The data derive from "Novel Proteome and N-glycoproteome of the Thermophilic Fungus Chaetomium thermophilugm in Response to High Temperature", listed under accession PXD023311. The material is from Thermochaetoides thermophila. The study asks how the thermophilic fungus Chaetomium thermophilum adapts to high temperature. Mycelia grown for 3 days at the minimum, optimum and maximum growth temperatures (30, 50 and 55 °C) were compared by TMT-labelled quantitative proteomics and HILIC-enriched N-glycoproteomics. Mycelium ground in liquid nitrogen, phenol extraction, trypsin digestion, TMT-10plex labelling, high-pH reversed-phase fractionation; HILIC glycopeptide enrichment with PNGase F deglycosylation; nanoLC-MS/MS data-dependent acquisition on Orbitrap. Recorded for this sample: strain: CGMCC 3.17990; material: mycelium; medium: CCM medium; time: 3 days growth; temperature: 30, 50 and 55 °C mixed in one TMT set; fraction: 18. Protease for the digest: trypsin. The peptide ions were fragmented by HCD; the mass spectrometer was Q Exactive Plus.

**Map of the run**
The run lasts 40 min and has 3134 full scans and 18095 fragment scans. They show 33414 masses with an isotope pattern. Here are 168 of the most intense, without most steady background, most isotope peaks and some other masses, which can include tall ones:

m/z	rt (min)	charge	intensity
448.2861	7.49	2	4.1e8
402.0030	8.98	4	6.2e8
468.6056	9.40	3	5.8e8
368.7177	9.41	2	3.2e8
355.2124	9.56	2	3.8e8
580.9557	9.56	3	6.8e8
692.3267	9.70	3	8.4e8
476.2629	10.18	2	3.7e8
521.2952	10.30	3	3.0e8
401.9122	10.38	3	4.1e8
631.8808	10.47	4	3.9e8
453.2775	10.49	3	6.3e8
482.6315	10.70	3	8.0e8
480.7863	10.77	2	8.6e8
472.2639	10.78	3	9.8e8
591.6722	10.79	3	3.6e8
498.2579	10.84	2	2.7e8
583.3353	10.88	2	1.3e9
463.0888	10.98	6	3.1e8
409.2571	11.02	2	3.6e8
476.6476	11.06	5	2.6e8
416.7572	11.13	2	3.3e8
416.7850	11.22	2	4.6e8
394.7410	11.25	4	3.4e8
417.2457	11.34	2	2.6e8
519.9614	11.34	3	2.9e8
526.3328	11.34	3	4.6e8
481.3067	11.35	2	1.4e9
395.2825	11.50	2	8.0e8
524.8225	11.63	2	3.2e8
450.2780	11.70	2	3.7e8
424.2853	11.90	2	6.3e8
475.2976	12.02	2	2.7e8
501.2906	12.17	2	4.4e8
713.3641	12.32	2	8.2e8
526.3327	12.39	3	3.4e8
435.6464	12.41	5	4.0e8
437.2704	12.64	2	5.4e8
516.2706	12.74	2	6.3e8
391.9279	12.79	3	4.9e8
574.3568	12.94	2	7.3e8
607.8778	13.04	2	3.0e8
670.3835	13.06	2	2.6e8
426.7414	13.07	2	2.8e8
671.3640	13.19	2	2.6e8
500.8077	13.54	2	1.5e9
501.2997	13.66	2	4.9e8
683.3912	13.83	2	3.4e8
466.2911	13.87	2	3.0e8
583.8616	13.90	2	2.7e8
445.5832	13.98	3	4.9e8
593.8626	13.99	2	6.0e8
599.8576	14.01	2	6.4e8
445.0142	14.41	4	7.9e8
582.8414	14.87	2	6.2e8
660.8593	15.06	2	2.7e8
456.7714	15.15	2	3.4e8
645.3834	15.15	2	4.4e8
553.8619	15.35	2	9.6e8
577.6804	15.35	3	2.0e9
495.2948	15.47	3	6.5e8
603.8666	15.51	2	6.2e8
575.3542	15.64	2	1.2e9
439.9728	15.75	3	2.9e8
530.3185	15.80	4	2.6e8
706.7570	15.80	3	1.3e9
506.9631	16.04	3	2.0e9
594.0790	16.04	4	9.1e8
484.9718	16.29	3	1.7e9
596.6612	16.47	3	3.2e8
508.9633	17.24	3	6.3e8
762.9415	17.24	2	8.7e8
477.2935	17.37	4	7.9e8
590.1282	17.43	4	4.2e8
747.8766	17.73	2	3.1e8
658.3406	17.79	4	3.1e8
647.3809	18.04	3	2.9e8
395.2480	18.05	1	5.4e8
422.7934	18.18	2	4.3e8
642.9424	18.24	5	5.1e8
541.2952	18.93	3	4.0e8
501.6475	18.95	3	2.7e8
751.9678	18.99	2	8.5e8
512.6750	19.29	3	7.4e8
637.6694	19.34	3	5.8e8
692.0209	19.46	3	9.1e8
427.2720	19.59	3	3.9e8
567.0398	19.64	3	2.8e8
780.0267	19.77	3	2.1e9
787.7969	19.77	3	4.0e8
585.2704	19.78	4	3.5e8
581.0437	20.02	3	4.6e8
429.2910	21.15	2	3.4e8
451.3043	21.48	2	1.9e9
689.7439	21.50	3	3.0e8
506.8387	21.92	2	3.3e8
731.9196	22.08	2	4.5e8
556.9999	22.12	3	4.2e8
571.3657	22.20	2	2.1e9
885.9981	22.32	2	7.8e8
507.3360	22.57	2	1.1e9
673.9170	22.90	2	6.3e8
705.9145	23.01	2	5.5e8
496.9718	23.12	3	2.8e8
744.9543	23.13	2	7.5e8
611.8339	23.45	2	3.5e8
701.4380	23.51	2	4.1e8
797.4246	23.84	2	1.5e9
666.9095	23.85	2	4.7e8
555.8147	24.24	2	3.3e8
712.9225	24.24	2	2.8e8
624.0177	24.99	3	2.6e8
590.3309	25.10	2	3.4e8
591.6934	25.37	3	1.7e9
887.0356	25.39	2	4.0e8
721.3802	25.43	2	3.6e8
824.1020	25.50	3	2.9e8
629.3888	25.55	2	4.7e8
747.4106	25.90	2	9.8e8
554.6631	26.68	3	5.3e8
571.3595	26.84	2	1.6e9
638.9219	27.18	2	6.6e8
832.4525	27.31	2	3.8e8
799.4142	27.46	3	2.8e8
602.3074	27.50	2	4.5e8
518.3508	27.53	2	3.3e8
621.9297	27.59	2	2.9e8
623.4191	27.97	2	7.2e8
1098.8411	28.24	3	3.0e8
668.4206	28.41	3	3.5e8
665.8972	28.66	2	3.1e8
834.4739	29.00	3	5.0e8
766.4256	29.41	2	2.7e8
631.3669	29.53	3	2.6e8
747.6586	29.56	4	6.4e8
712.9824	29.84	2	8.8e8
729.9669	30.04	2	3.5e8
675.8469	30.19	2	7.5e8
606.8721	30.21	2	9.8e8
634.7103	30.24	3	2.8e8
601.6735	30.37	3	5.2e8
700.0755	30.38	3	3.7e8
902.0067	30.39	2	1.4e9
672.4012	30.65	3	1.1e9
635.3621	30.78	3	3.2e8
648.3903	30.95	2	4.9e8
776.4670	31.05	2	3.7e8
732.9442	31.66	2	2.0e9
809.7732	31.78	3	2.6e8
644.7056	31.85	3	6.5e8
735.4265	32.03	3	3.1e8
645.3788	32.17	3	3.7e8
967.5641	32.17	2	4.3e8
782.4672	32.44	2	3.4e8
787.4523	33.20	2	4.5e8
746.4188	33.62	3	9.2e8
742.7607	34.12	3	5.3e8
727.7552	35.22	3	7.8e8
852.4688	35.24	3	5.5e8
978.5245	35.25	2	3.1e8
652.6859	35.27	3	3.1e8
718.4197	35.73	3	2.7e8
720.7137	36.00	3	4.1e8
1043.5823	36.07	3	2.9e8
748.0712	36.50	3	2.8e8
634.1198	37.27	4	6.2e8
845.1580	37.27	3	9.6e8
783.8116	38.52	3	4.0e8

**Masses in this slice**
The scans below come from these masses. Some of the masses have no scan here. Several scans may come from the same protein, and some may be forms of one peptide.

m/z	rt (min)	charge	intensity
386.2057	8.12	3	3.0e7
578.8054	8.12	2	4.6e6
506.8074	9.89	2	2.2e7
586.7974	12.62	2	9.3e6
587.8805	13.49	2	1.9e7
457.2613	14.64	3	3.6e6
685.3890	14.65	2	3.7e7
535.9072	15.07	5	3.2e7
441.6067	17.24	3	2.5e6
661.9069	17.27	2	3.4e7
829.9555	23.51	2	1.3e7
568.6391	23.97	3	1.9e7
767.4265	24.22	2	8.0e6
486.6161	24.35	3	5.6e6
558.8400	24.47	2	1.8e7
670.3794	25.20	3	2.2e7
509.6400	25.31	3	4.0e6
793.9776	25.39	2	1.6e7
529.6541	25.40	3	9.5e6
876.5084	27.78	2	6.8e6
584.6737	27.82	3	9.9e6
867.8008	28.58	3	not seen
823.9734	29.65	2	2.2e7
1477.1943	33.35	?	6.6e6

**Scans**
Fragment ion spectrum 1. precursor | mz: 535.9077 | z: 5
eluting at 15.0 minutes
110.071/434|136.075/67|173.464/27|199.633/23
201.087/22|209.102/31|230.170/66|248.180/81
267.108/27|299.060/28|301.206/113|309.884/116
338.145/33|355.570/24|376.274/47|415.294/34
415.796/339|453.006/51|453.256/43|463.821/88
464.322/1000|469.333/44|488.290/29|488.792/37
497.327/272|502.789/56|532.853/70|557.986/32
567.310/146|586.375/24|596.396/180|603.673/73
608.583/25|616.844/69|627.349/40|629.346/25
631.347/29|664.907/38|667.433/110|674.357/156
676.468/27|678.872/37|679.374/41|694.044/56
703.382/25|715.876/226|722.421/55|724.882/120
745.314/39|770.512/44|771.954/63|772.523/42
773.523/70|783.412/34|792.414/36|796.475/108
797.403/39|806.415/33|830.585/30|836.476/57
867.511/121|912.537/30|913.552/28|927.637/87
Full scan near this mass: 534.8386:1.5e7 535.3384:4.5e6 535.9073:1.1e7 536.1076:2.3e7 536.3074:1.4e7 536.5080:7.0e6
Sequence: [+229.1629]-APVVAEAHEVDTYHPPK[+229.1629]K[+229.1629] - 99%
Source protein: Acetyl-coenzyme A synthetase (CTHT_0004420, G0RZW2, Chaetomium thermophilum)
Peaks accounted for:
y4++: 464.32
imm(H): 110.07
y3++: 415.80
b3+: 497.33
b12-H2O++: 715.88
b4+: 596.40
b11++: 674.36
b9++: 567.31
b7+: 867.51
b12++: 724.88
y4+++: 309.88
b1+: 301.21
b5+: 667.43
b6+: 796.48
y4+: 927.64
y11+++: 603.67
y5++: 532.85
b10++: 616.84
imm(Y): 136.08
whole tag: 230.17
y9++: 771.95
y10++: 836.48
b8++: 502.79
y14+++: 694.04
y8++: 722.42
y1+: 376.27
a3+: 469.33
y12+++: 627.35
b13-H2O++: 797.40
y7++: 664.91
b13++: 806.42
internal EAH: 338.15
y10+++: 557.99
internal AH: 209.10
y3+: 830.59
internal HE: 267.11
y5+++: 355.57
internal AE: 201.09

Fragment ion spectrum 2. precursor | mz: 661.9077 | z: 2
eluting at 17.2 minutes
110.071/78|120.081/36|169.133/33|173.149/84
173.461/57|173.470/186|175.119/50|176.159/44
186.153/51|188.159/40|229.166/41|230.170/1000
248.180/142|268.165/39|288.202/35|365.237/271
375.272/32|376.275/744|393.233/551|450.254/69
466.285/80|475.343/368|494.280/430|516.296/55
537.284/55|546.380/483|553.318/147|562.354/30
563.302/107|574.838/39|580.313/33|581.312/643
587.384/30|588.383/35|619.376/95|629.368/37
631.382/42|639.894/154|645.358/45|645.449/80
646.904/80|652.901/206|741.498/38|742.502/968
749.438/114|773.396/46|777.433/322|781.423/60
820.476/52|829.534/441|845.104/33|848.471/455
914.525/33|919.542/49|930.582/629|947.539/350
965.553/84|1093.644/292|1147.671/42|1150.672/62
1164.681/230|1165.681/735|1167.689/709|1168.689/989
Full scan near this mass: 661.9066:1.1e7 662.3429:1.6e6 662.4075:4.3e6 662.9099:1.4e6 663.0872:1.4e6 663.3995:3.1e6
Sequence: [+229.1629]-YTSPVAVK[+229.1629] - 99%
Source protein: ARF GTPase activator-like protein (CTHT_0038820, G0S3T9, Chaetomium thermophilum)
Peaks accounted for:
whole tag: 230.17
y5+: 742.50
y1+: 376.28
b3+: 581.31
y7+: 930.58
b1+: 393.23
y3+: 546.38
b6+: 848.47
y6+: 829.53
b2+: 494.28
y2+: 475.34
b7+: 947.54
b5+: 777.43
a1+: 365.24
precursor-H2O++: 652.90
a3+: 553.32
a5+: 749.44
b3-H2O+: 563.30
a2+: 466.29
y4+: 645.45
a6+: 820.48
a7+: 919.54
internal PVA: 268.17

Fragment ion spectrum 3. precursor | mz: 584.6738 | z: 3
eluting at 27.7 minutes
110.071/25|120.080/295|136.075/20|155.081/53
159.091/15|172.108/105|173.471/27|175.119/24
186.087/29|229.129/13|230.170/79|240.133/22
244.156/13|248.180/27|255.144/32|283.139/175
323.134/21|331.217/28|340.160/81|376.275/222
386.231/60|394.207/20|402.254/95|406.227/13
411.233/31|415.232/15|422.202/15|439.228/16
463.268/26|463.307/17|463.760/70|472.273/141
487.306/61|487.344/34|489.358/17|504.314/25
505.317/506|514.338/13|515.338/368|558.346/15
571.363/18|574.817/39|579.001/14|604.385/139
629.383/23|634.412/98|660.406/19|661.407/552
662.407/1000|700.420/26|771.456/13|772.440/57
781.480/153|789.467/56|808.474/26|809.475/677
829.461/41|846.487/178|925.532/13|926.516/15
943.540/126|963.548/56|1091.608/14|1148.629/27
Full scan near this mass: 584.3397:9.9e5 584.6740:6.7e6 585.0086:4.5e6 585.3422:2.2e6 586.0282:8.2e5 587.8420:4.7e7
Sequence: [+229.1629]-TALFFPGQGVEK[+229.1629] - 99%
Source protein: [acyl-carrier-protein] S-malonyltransferase (CTHT_0045090, G0S9A1, Chaetomium thermophilum)
Peaks accounted for:
b4+: 662.41
b5+: 809.48
y4+: 661.41
y2+: 505.32
b3+: 515.34
imm(F): 120.08
y1+: 376.28
y6+: 846.49
internal PGQ: 283.14
a5+: 781.48
y7++: 472.27
y3+: 604.39
y7+: 943.54
a4+: 634.41
b2+: 402.25
internal PGQG: 340.16
whole tag: 230.17
y7-NH3++: 463.76
y2-H2O+: 487.31
y5-H2O++: 386.23
y5-NH3+: 772.44
y5+: 789.47
b7+: 963.55
internal PG: 155.08
y6-NH3+: 829.46
a3+: 487.34
internal GQ: 186.09
b1+: 331.22
b9+: 1148.63
y7-H2O++: 463.27
internal PGQGV: 439.23
y7-NH3+: 926.52
y6-NH3++: 415.23
precursor-NH3+++: 579.00
b8+: 1091.61
y5-H2O+: 771.46
y2-H2O++: 244.16
y7-H2O+: 925.53

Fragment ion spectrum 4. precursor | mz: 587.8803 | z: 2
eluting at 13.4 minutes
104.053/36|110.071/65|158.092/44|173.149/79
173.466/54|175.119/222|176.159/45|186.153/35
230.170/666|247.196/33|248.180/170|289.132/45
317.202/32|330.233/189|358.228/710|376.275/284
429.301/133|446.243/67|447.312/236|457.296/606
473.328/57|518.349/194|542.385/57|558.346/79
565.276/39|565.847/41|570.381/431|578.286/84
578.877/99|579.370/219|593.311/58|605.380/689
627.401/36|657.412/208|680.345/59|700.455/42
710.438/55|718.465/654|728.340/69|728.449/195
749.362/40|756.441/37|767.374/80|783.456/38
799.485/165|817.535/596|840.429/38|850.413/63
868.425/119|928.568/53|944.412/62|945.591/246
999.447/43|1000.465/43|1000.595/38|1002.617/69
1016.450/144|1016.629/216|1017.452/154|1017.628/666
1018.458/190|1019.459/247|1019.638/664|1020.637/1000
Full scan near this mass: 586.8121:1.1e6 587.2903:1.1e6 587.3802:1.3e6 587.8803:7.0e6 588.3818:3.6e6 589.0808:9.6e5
Sequence: [+229.1629]-QVISAAK[+229.1629] - 99%
Source protein: Putative GTP-binding protein (CTHT_0028660, G0S7S6, Chaetomium thermophilum)
Peaks accounted for:
b1+: 358.23
y4+: 605.38
whole tag: 230.17
y5+: 718.47
b2+: 457.30
y6+: 817.54
b3+: 570.38
y1+: 376.28
y2+: 447.31
precursor-NH3++: 579.37
b4+: 657.41
b5+: 728.45
y3+: 518.35
a1+: 330.23
b6+: 799.49
a2+: 429.30
precursor-H2O++: 578.88
a3+: 542.39
b5-H2O+: 710.44
y5-H2O+: 700.46
Apparently also in the isolation window: [+229.1629]-SEFSSTMR, charge 2, m/z 587.29; its peaks: y1+ 175.12, b2+ 446.24, b3+ 593.31, b4+ 680.35, y6+ 728.34, b5+ 767.37, b6+ 868.43

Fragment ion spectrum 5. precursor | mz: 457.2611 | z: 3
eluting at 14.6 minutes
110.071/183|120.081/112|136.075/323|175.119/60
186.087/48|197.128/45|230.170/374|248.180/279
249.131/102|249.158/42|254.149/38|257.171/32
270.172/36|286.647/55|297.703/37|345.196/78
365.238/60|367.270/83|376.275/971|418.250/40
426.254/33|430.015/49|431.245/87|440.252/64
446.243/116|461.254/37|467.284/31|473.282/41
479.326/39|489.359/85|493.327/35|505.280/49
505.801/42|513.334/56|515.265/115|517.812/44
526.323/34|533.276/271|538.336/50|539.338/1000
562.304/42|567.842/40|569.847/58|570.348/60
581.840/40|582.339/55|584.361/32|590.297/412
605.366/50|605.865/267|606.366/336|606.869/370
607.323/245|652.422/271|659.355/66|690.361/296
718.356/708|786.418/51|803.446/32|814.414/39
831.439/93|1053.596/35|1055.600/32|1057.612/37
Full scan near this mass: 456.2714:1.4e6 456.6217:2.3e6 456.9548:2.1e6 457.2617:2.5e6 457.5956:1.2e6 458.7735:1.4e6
Sequence: [+229.1629]-DTSGQLYK[+229.1629] - 99%
Source protein: AAA+ ATPase domain-containing protein (CTHT_0001590, G0RZ38, Chaetomium thermophilum)
Peaks accounted for:
y2+: 539.34
y1+: 376.28
b5+: 718.36
b4+: 590.30
whole tag: 230.17
imm(Y): 136.08
a5+: 690.36
b3+: 533.28
y3+: 652.42
b2+: 446.24
b3-H2O+: 515.27
b6+: 831.44
b1+: 345.20
a3+: 505.28
internal GQ: 186.09
a4+: 562.30
a2+: 418.25
b6-NH3+: 814.41
y2++: 270.17
a6+: 803.45

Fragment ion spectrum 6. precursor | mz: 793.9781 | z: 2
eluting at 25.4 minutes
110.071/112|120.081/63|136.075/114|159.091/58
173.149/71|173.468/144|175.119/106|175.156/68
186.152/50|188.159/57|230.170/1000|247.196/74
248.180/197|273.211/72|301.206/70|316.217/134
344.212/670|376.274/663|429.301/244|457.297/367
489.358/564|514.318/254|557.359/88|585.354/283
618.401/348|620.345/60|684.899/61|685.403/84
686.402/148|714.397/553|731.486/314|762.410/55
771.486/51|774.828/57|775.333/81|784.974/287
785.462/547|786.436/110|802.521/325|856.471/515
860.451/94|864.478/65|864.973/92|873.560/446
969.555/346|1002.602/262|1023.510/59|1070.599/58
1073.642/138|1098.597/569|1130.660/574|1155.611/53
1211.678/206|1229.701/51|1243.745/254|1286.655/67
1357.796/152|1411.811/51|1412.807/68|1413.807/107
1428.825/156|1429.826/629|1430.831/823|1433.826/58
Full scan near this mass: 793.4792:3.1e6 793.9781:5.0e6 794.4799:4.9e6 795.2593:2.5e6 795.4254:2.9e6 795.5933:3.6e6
Sequence: [+229.1629]-NLGAEAALELK[+229.1629] - 99%
Source protein: Carbonic anhydrase (CTHT_0069120, G0SH88, Chaetomium thermophilum)
Peaks accounted for:
whole tag: 230.17
b1+: 344.21
y1+: 376.27
y9+: 1130.66
b9+: 1098.60
y2+: 489.36
b5+: 714.40
precursor-NH3++: 785.46
b7+: 856.47
y6+: 873.56
b2+: 457.30
y3+: 618.40
b8+: 969.56
y5+: 802.52
y4+: 731.49
precursor-H2O++: 784.97
b4+: 585.35
y7+: 1002.60
y10+: 1243.75
b3+: 514.32
a2+: 429.30
b10+: 1211.68
a5+: 686.40
y8+: 1073.64
a1+: 316.22
a4+: 557.36
a9+: 1070.60

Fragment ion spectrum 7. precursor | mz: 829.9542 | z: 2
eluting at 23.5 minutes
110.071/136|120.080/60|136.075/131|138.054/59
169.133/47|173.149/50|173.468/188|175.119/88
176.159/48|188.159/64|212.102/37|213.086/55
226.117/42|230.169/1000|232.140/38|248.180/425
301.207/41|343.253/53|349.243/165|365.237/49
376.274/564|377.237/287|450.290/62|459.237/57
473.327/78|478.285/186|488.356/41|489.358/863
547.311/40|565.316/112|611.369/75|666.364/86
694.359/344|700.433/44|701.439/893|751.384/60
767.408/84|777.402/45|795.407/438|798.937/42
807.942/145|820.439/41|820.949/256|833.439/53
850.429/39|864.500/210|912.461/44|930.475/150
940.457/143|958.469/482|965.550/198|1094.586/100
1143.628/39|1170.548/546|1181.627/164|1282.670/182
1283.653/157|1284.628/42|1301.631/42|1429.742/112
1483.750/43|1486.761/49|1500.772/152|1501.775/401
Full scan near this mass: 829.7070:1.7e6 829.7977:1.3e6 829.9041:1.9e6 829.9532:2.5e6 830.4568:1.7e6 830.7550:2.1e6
Sequence: [+229.1629]-FTSETYPDLK[+229.1629] - 99%
Source protein: D-2-hydroxyglutarate dehydrogenase, mitochondrial (CTHT_0069840, G0SHF5, Chaetomium thermophilum)
Peaks accounted for:
whole tag: 230.17
y4+: 701.44
y2+: 489.36
y1+: 376.27
b8+: 1170.55
b6+: 958.47
b5+: 795.41
b4+: 694.36
b1+: 377.24
precursor-H2O++: 820.95
y5+: 864.50
y6+: 965.55
b2+: 478.29
y9+: 1282.67
a1+: 349.24
y8+: 1181.63
a6+: 930.48
b6-H2O+: 940.46
imm(Y): 136.08
b3+: 565.32
y7+: 1094.59
a4+: 666.36
a5+: 767.41
a2+: 450.29
imm(F): 120.08
internal PD: 213.09
b5-H2O+: 777.40
b3-H2O+: 547.31

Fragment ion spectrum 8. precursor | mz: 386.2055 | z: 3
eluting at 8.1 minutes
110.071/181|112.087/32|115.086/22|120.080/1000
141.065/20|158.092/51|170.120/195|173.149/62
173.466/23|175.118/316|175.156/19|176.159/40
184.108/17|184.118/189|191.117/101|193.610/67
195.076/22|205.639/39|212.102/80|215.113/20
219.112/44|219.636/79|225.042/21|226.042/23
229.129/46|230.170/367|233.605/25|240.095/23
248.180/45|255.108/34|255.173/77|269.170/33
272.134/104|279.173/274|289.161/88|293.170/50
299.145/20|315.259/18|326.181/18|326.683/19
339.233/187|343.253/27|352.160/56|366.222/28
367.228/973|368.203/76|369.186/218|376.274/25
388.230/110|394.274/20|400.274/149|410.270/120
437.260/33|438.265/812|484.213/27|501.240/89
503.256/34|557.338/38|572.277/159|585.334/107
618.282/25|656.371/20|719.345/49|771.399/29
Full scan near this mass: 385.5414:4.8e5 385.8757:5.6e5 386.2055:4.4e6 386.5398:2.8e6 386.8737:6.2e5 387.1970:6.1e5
Sequence: [+229.1629]-HAFADPNR - 99%
Source protein: Acetyl-coenzyme A synthetase (CTHT_0004420, G0RZW2, Chaetomium thermophilum)
Peaks accounted for:
imm(F): 120.08
b1+: 367.23
b2+: 438.27
whole tag: 230.17
y1+: 175.12
y3-NH3+: 369.19
b1++: 184.12
a1+: 339.23
imm(H): 110.07
y5+: 572.28
a2+: 410.27
b3+: 585.33
y2-NH3+: 272.13
internal AF-CO: 191.12
y4+: 501.24
y2+: 289.16
internal PN: 212.10
b2++: 219.64
y3-H2O+: 368.20
y3++: 193.61
y1-NH3+: 158.09
b3++: 293.17
y6+: 719.35
internal AF: 219.11
a3+: 557.34
imm(R-NH3): 112.09
b5+: 771.40
y4-NH3+: 484.21
b4+: 656.37
internal PN-CO: 184.11

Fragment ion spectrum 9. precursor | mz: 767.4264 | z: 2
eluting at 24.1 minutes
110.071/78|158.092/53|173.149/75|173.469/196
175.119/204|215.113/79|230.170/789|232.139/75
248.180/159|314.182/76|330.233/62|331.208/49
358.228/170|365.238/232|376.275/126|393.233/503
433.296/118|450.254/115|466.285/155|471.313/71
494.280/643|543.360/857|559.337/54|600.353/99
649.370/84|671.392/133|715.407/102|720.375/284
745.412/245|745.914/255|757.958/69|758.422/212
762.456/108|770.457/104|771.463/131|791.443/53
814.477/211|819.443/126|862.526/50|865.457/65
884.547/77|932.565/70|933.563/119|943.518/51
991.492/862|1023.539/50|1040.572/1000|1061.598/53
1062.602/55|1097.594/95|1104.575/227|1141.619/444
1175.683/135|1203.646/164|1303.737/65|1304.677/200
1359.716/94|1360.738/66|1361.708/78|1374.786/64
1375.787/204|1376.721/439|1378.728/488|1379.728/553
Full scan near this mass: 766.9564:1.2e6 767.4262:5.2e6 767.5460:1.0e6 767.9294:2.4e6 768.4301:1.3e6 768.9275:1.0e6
Sequence: [+229.1629]-YTPEVGDLVVGR - 99%
Source protein: Putative exosome complex protein (CTHT_0045080, G0S9A0, Chaetomium thermophilum)
Peaks accounted for:
y10+: 1040.57
b7+: 991.49
y5+: 543.36
whole tag: 230.17
b2+: 494.28
b1+: 393.23
y11+: 1141.62
b4+: 720.38
a1+: 365.24
b8+: 1104.58
precursor-H2O++: 758.42
y8+: 814.48
y1+: 175.12
b9+: 1203.65
a2+: 466.29
b5+: 819.44
y7+: 715.41
y2-NH3+: 215.11
y3-NH3+: 314.18
y2+: 232.14
y1-NH3+: 158.09
y9+: 943.52
y10-NH3+: 1023.54
y3+: 331.21

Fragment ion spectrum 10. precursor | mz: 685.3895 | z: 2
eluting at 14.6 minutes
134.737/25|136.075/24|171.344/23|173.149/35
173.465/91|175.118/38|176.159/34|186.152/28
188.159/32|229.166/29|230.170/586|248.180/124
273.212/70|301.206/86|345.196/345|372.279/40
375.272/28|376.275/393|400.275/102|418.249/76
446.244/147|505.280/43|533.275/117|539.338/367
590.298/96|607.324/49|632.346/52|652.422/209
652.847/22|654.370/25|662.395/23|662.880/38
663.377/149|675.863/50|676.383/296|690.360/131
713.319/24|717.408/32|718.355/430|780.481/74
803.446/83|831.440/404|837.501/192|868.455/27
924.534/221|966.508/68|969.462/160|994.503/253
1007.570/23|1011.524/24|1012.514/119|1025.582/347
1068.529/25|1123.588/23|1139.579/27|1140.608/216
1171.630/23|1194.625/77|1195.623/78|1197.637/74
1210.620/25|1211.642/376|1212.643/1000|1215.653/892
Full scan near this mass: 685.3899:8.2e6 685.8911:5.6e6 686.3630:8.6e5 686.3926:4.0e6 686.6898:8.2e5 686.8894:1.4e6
Same neutral mass as scan 5, in a different charge state and at about the same time. The peaks in common include that scan's b2+, b3+, b4+, b5+, b6+, y1+, y2+ and y3+.
Sequence: [+229.1629]-DTSGQLYK[+229.1629] - 99%
Source protein: AAA+ ATPase domain-containing protein (CTHT_0001590, G0RZ38, Chaetomium thermophilum)
Peaks accounted for:
whole tag: 230.17
b5+: 718.36
b6+: 831.44
y1+: 376.28
y2+: 539.34
y7+: 1025.58
b1+: 345.20
precursor-H2O++: 676.38
b7+: 994.50
y6+: 924.53
y3+: 652.42
y5+: 837.50
b2+: 446.24
a5+: 690.36
b3+: 533.28
b4+: 590.30
a6+: 803.45
a2+: 418.25
y4+: 780.48
a7+: 966.51
a3+: 505.28
imm(Y): 136.08
y7-H2O+: 1007.57

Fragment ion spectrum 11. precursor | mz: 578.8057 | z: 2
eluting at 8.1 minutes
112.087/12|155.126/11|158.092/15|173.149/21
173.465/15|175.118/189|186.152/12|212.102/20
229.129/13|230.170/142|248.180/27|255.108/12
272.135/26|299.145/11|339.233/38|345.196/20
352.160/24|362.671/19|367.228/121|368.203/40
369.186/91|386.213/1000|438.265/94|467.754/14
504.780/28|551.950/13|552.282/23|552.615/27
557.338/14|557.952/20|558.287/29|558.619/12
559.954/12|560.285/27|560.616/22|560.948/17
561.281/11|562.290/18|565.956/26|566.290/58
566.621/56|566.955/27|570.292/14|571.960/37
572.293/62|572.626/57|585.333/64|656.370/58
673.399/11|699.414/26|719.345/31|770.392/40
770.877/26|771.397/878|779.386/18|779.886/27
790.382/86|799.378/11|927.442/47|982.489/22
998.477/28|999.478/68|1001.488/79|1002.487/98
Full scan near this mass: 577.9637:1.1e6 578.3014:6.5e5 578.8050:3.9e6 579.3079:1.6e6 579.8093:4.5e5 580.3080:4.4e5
The same neutral mass as scan 8, in a different charge state and at about the same time. The peaks in common include scan 8's b1+, b2+, b3+, b4+, b5+, y1+ and y6+.
Sequence: [+229.1629]-HAFADPNR - 99%
Source protein: Acetyl-coenzyme A synthetase (CTHT_0004420, G0RZW2, Chaetomium thermophilum)
Peaks accounted for:
y3+: 386.21
b5+: 771.40
y1+: 175.12
whole tag: 230.17
b1+: 367.23
b2+: 438.27
y3-NH3+: 369.19
y7+: 790.38
b3+: 585.33
b4+: 656.37
y3-H2O+: 368.20
a1+: 339.23
y6+: 719.35
y2-NH3+: 272.14
b7+: 982.49
internal PN: 212.10
y1-NH3+: 158.09
precursor-NH3++: 570.29
a3+: 557.34
imm(R-NH3): 112.09

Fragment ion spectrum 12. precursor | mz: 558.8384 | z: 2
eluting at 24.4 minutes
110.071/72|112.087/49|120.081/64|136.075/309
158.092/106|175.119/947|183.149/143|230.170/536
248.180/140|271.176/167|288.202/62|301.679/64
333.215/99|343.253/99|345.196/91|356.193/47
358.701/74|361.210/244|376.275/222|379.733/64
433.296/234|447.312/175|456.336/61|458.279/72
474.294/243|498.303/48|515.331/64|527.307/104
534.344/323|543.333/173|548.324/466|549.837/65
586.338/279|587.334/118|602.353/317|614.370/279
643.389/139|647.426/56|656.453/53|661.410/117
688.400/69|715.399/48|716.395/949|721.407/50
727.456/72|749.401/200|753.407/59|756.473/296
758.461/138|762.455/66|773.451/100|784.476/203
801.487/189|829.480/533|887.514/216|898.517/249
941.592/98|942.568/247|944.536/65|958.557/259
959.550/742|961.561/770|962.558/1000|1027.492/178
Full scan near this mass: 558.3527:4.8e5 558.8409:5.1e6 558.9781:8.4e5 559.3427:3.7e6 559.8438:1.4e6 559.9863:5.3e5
Sequence: [+229.1629]-MIQNILR - 99%
Source protein: Putative GTP-binding protein (CTHT_0028660, G0S7S6, Chaetomium thermophilum)
Peaks accounted for:
b4+: 716.40
y1+: 175.12
whole tag: 230.17
b5+: 829.48
b3+: 602.35
y6+: 756.47
b6+: 942.57
b1+: 361.21
b2+: 474.29
a5+: 801.49
y2-NH3+: 271.18
y5+: 643.39
y1-NH3+: 158.09
a1+: 333.22
a4+: 688.40
precursor-H2O++: 549.84
y4+: 515.33
y2+: 288.20
imm(R-NH3): 112.09
y4-NH3+: 498.30
internal IQN: 356.19

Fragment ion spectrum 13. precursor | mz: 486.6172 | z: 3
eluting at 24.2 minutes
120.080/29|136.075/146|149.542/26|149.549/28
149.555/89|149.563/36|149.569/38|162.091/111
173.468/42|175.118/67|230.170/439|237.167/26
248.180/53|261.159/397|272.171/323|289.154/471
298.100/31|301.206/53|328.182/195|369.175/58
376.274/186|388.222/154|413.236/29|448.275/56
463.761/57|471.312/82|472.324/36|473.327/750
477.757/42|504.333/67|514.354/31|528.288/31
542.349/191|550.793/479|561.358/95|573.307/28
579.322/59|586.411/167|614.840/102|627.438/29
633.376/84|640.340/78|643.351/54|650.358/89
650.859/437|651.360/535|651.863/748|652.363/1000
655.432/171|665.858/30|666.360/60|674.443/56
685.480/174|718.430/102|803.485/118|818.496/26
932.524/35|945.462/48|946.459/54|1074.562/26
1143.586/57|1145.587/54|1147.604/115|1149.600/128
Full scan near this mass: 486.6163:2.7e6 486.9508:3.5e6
Sequence: [+229.1629]-LQALYPGVDPR - 30%
Source protein: Uncharacterized protein (CTHT_0038580, G0S8M2, Chaetomium thermophilum), if the peptide is right
Peaks accounted for:
whole tag: 230.17
y2+: 272.17
b3+: 542.35
b4+: 655.43
imm(Y): 136.08
b2+: 471.31
y6+: 640.34
y1+: 175.12
a3+: 514.35
a4+: 627.44
b5+: 818.50

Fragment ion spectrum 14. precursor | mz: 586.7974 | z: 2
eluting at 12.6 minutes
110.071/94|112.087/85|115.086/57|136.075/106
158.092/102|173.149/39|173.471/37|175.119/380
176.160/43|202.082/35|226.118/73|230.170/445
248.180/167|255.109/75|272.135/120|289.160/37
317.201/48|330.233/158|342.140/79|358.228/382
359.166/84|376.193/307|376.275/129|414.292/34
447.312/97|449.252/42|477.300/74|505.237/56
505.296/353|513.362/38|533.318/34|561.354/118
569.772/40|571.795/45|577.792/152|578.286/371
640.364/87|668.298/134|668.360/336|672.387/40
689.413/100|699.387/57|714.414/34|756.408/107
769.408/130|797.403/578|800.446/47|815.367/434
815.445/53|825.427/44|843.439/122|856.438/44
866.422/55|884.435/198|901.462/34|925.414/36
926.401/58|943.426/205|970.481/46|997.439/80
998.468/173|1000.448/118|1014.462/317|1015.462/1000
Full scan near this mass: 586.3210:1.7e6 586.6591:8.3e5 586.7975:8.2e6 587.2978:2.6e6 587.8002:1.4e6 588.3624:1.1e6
Sequence: [+229.1629]-QFYESNR - 99%
Source protein: Defective in cullin neddylation protein (CTHT_0072200, G0SFU8, Chaetomium thermophilum)
Peaks accounted for:
b4+: 797.40
whole tag: 230.17
y6+: 815.37
b1+: 358.23
y1+: 175.12
precursor-NH3++: 578.29
b2+: 505.30
b3+: 668.36
y3+: 376.19
b5+: 884.44
b6+: 998.47
a1+: 330.23
precursor-H2O++: 577.79
y5+: 668.30
a4+: 769.41
y2-NH3+: 272.14
imm(Y): 136.08
y1-NH3+: 158.09
a3+: 640.36
imm(R-NH3): 112.09
y3-NH3+: 359.17
a2+: 477.30
y4+: 505.24
b5-H2O+: 866.42
a6+: 970.48
a5+: 856.44
y2+: 289.16
internal SN: 202.08
Apparently also in the isolation window: [+229.1629]-SPGDIGSPQQNAK[+229.1629], charge 3, m/z 586.32; its peaks: y1+ 376.28, y2+ 447.31, y3+ 561.35, y4+ 689.41, b5+ 699.39, b6+ 756.41, b7+ 843.44

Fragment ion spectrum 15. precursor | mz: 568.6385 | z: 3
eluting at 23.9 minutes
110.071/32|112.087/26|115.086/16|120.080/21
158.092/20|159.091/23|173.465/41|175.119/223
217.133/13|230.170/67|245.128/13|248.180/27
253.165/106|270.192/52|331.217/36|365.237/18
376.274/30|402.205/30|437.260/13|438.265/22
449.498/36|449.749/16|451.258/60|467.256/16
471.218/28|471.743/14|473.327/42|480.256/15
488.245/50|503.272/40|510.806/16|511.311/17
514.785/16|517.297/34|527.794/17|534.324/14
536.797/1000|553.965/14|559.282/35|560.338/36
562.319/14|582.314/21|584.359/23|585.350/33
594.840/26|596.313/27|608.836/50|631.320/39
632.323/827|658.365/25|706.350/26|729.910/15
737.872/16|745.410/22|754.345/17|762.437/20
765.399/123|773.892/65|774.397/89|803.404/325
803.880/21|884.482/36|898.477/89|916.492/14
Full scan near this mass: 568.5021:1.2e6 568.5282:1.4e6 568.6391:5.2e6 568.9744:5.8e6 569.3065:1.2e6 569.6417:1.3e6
Sequence: [+229.1629]-TWDIRPFAPTDR - 99%
Source protein: Anaphase-promoting complex subunit 4-like WD40 domain-containing protein (CTHT_0047230, G0S9U7, Chaetomium thermophilum)
Peaks accounted for:
y9++: 536.80
b3+: 632.32
y7+: 803.40
y1+: 175.12
b11++: 765.40
whole tag: 230.17
b5++: 451.26
internal IR: 270.19
b8++: 608.84
y4+: 488.25
b5-NH3+: 884.48
b1+: 331.22
y5+: 559.28
b2+: 517.30
y7++: 402.21
y4-NH3+: 471.22
y6+: 706.35
imm(R-NH3): 112.09
imm(W): 159.09
b4+: 745.41
imm(F): 120.08
y1-NH3+: 158.09
y9-H2O++: 527.79
y8++: 480.26
y8-NH3++: 471.74
internal PF-CO: 217.13
internal PF: 245.13

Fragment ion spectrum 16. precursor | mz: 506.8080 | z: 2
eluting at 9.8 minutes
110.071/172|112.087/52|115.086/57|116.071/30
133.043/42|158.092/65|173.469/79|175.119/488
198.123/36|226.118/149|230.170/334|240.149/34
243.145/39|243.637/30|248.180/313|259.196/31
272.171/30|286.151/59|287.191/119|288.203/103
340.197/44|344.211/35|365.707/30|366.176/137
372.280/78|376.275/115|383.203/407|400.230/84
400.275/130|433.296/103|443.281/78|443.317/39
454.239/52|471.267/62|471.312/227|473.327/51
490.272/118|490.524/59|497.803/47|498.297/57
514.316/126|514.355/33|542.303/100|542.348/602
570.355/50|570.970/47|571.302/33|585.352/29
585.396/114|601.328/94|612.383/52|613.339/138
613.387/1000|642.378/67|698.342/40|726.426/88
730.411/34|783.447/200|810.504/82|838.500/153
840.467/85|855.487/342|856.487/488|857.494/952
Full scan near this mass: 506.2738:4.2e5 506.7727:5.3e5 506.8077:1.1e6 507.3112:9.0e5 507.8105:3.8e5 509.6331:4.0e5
Sequence: [+229.1629]-GLAAAPQR - 99%
Source protein: Nuclear segregation protein (Bfr1)-like protein (CTHT_0030150, G0S3P7, Chaetomium thermophilum)
Peaks accounted for:
b5+: 613.39
b4+: 542.35
y1+: 175.12
y3-NH3+: 383.20
whole tag: 230.17
b3+: 471.31
b7+: 838.50
internal PQ: 226.12
y6+: 613.34
b2+: 400.28
b1+: 287.19
y5+: 542.30
y7+: 726.43
y3+: 400.23
a7+: 810.50
a2+: 372.28
y1-NH3+: 158.09
y4+: 471.27
y2-NH3+: 286.15
precursor-NH3++: 498.30
imm(R-NH3): 112.09
y4-NH3+: 454.24
precursor-H2O++: 497.80
a3+: 443.32
internal PQ-CO: 198.12
a4+: 514.36
a1+: 259.20

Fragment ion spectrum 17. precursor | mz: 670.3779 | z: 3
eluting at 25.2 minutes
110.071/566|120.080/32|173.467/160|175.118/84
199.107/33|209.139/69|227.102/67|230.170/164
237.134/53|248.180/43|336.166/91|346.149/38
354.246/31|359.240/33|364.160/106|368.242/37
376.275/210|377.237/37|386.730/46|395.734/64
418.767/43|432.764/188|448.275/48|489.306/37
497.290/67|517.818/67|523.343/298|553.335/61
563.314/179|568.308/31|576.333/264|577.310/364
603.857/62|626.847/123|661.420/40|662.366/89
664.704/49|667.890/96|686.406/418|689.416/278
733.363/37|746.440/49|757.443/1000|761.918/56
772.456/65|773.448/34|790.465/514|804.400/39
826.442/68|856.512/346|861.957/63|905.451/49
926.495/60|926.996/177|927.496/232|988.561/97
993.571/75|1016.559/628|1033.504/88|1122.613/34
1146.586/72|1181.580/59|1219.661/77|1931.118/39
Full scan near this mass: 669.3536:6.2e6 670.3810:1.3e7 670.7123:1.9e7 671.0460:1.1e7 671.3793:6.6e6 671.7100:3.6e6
Sequence: [+229.1629]-FAQITPEHVAYFK[+229.1629] - 99%
Source protein: D-2-hydroxyglutarate dehydrogenase, mitochondrial (CTHT_0069840, G0SHF5, Chaetomium thermophilum)
Peaks accounted for:
y4+: 757.44
b7+: 1016.56
imm(H): 110.07
b5+: 790.47
y3+: 686.41
b8++: 577.31
y5+: 856.51
y2+: 523.34
b4+: 689.42
b3+: 576.33
y1+: 376.28
whole tag: 230.17
b9++: 626.85
internal PEH: 364.16
a7+: 988.56
b10++: 662.37
y8+: 1219.66
y6+: 993.57
internal HV-CO: 209.14
internal PE: 227.10
y6++: 497.29
b5-H2O+: 772.46
internal HV: 237.13
precursor-NH3+++: 664.70
b2+: 448.28
a4+: 661.42
internal PEH-H2O: 346.15
b1+: 377.24
y7+: 1122.61
internal TP: 199.11
imm(F): 120.08
b8-H2O++: 568.31

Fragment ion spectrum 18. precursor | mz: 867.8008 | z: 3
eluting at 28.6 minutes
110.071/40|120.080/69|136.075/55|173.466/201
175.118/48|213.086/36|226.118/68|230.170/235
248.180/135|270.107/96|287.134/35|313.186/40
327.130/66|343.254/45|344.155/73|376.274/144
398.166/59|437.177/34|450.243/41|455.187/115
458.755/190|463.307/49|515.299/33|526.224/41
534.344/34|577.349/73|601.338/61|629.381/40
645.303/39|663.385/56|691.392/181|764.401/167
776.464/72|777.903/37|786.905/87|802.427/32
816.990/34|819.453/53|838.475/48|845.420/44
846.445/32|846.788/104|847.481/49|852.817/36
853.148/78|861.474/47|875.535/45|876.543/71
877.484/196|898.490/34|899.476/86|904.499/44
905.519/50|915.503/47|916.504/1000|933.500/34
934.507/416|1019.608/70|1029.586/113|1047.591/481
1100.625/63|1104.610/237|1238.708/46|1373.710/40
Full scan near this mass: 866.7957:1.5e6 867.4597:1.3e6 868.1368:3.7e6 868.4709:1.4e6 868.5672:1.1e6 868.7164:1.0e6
Sequence: [+229.1629]-LEEYLGIGPDGQALPQNNSK[+229.1629] - 99%
Source protein: Small conjugating protein ligase-like protein (CTHT_0009500, G0S0C2, Chaetomium thermophilum)
Peaks accounted for:
y6+: 916.50
b7+: 1047.59
b6+: 934.51
b8+: 1104.61
whole tag: 230.17
b5+: 877.48
y6++: 458.76
y4+: 691.39
b4+: 764.40
y1+: 376.27
y7+: 1029.59
internal GPD: 270.11
y6-NH3+: 899.48
y3+: 577.35
internal PQ: 226.12
internal GPDG: 327.13
y8+: 1100.63
b3+: 601.34
internal PDGQ: 398.17
imm(Y): 136.08
y5+: 819.45
y2+: 463.31
b1+: 343.25
y6-NH3++: 450.24
internal QAL: 313.19
b11+: 1373.71
y13++: 777.90
internal PD: 213.09
y6-H2O+: 898.49
y7++: 515.30
y5-NH3+: 802.43

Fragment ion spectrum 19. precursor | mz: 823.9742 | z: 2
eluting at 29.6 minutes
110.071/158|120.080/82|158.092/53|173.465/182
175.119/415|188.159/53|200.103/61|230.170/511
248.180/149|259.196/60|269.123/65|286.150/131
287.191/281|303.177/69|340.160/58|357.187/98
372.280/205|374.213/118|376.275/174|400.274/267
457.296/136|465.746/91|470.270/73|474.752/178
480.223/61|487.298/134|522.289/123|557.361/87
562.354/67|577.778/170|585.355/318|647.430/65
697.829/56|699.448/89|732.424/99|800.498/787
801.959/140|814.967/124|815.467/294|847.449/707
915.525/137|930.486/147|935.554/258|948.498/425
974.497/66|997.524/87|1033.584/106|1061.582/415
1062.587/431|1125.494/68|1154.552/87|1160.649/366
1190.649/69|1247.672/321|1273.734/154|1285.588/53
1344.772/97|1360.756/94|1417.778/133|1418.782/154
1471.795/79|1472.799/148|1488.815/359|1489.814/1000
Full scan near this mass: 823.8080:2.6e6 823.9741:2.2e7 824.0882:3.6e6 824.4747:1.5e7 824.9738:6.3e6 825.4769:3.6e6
Sequence: no confident match

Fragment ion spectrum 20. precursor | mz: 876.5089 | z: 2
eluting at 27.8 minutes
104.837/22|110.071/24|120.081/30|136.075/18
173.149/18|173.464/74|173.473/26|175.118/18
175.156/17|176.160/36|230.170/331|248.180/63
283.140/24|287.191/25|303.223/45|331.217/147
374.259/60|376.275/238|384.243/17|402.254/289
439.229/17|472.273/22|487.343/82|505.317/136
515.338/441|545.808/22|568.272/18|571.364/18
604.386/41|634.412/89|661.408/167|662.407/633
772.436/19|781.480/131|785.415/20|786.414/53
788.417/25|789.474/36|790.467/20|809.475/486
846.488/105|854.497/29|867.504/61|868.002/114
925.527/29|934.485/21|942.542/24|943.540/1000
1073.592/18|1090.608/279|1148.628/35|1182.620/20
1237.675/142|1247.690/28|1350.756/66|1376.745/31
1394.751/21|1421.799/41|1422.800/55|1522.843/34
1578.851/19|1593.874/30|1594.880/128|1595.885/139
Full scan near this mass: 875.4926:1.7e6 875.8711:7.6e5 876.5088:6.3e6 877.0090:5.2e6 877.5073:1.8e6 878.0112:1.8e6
The same neutral mass as scan 3, in a different charge state and at about the same time. Shared peaks include that scan's b9+, y1+, y2+, y3+, y4+, y6+, y7+ and y7++.
Sequence: [+229.1629]-TALFFPGQGVEK[+229.1629] - 99%
Source protein: [acyl-carrier-protein] S-malonyltransferase (CTHT_0045090, G0S9A1, Chaetomium thermophilum)
Peaks accounted for:
y7+: 943.54
b4+: 662.41
b5+: 809.48
b3+: 515.34
whole tag: 230.17
b2+: 402.25
y8+: 1090.61
y1+: 376.28
y4+: 661.41
b1+: 331.22
y9+: 1237.68
y2+: 505.32
a5+: 781.48
precursor-NH3++: 868.00
y6+: 846.49
a4+: 634.41
a3+: 487.34
y10+: 1350.76
precursor-H2O++: 867.50
a2+: 374.26
y11+ iso1: 1422.80
a1+: 303.22
y3+: 604.39
y11+: 1421.80
b9+: 1148.63
b11+: 1376.75
imm(F): 120.08
y7-H2O+: 925.53
b10+: 1247.69
internal PGQ: 283.14
y7++: 472.27
y8++: 545.81
y5-NH3+: 772.44
internal PGQGVE: 568.27
b8-H2O+: 1073.59
internal PGQGV: 439.23
b2-H2O+: 384.24

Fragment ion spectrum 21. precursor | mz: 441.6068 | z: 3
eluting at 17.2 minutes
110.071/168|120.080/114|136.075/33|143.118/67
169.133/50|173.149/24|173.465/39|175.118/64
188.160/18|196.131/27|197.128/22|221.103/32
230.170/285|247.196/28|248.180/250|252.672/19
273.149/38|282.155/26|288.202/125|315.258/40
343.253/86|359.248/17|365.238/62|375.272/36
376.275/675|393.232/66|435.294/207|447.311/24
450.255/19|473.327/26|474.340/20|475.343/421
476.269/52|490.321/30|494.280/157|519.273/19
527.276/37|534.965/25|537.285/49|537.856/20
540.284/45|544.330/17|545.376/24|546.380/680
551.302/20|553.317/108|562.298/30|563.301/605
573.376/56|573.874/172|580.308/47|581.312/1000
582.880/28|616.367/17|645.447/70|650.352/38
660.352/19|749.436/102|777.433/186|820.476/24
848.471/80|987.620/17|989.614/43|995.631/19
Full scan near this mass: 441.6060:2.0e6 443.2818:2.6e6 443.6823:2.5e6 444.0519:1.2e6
The same neutral mass as scan 2, in a different charge state and at about the same time. The peaks in common include scan 2's b2+, b3+, b5+, b6+, y1+, y2+, y3+ and y4+.
Sequence: [+229.1629]-YTSPVAVK[+229.1629] - 99%
Source protein: ARF GTPase activator-like protein (CTHT_0038820, G0S3T9, Chaetomium thermophilum)
Peaks accounted for:
b3+: 581.31
y3+: 546.38
y1+: 376.28
b3-H2O+: 563.30
y2+: 475.34
whole tag: 230.17
b5+: 777.43
b2+: 494.28
a3+: 553.32
a5+: 749.44
b6+: 848.47
y4+: 645.45
b1+: 393.23
a1+: 365.24
b2-H2O+: 476.27
internal PV-CO: 169.13
imm(Y): 136.08
a6+: 820.48
internal PV: 197.13
b4-H2O+: 660.35
y1-NH3+: 359.25

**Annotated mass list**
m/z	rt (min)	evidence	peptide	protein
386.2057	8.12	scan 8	[+229.1629]-HAFADPNR	Acetyl-coenzyme A synthetase (G0RZW2)
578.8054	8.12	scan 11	[+229.1629]-HAFADPNR	Acetyl-coenzyme A synthetase (G0RZW2)
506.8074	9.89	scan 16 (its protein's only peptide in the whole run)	[+229.1629]-GLAAAPQR	Nuclear segregation protein (Bfr1)-like protein (G0S3P7) (rests on one peptide)
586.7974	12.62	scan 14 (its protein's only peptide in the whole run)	[+229.1629]-QFYESNR	Defective in cullin neddylation protein (G0SFU8) (rests on one peptide)
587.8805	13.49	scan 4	[+229.1629]-QVISAAK[+229.1629]	Putative GTP-binding protein (G0S7S6)
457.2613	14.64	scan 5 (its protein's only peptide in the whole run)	[+229.1629]-DTSGQLYK[+229.1629]	AAA+ ATPase domain-containing protein (G0RZ38) (rests on one peptide)
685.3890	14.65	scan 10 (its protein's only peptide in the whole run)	[+229.1629]-DTSGQLYK[+229.1629]	AAA+ ATPase domain-containing protein (G0RZ38) (rests on one peptide)
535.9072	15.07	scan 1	[+229.1629]-APVVAEAHEVDTYHPPK[+229.1629]K[+229.1629]	Acetyl-coenzyme A synthetase (G0RZW2)
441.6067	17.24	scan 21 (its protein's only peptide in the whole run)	[+229.1629]-YTSPVAVK[+229.1629]	ARF GTPase activator-like protein (G0S3T9) (rests on one peptide)
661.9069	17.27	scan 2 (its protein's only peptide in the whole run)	[+229.1629]-YTSPVAVK[+229.1629]	ARF GTPase activator-like protein (G0S3T9) (rests on one peptide)
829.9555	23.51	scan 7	[+229.1629]-FTSETYPDLK[+229.1629]	D-2-hydroxyglutarate dehydrogenase, mitochondrial (G0SHF5)
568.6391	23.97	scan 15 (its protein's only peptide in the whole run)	[+229.1629]-TWDIRPFAPTDR	Anaphase-promoting complex subunit 4-like WD40 domain-containing protein (G0S9U7) (rests on one peptide)
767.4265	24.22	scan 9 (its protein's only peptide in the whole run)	[+229.1629]-YTPEVGDLVVGR	Putative exosome complex protein (G0S9A0) (rests on one peptide)
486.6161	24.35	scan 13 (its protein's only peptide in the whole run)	[+229.1629]-LQALYPGVDPR (only a guess)	Uncharacterized protein (G0S8M2), if the peptide is right (rests on one peptide)
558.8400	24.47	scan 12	[+229.1629]-MIQNILR	Putative GTP-binding protein (G0S7S6)
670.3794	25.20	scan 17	[+229.1629]-FAQITPEHVAYFK[+229.1629]	D-2-hydroxyglutarate dehydrogenase, mitochondrial (G0SHF5)
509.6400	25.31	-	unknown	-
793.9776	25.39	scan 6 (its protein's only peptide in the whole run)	[+229.1629]-NLGAEAALELK[+229.1629]	Carbonic anhydrase (G0SH88) (rests on one peptide)
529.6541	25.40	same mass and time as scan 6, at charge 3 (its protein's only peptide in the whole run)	[+229.1629]-NLGAEAALELK[+229.1629]	Carbonic anhydrase (G0SH88) (rests on one peptide)
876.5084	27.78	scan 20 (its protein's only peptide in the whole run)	[+229.1629]-TALFFPGQGVEK[+229.1629]	[acyl-carrier-protein] S-malonyltransferase (G0S9A1) (rests on one peptide)
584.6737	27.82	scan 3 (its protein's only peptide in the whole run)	[+229.1629]-TALFFPGQGVEK[+229.1629]	[acyl-carrier-protein] S-malonyltransferase (G0S9A1) (rests on one peptide)
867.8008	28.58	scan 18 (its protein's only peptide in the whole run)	[+229.1629]-LEEYLGIGPDGQALPQNNSK[+229.1629]	Small conjugating protein ligase-like protein (G0S0C2) (rests on one peptide)
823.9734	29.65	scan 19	unknown	-
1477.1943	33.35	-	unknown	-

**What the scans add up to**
- Scans 1, 8 and 11: 2 peptides of Acetyl-coenzyme A synthetase (CTHT_0004420, G0RZW2, Chaetomium thermophilum). These scans cover residues 374-391 and 468-475 of its 1034 residues.
- Scans 4 and 12: 2 peptides of Putative GTP-binding protein (CTHT_0028660, G0S7S6, Chaetomium thermophilum). These scans cover residues 134-140 and 204-210 of its 371 residues.
- Scans 7 and 17: 2 peptides of D-2-hydroxyglutarate dehydrogenase, mitochondrial (CTHT_0069840, G0SHF5, Chaetomium thermophilum). These scans cover residues 62-71 and 76-88 of its 545 residues.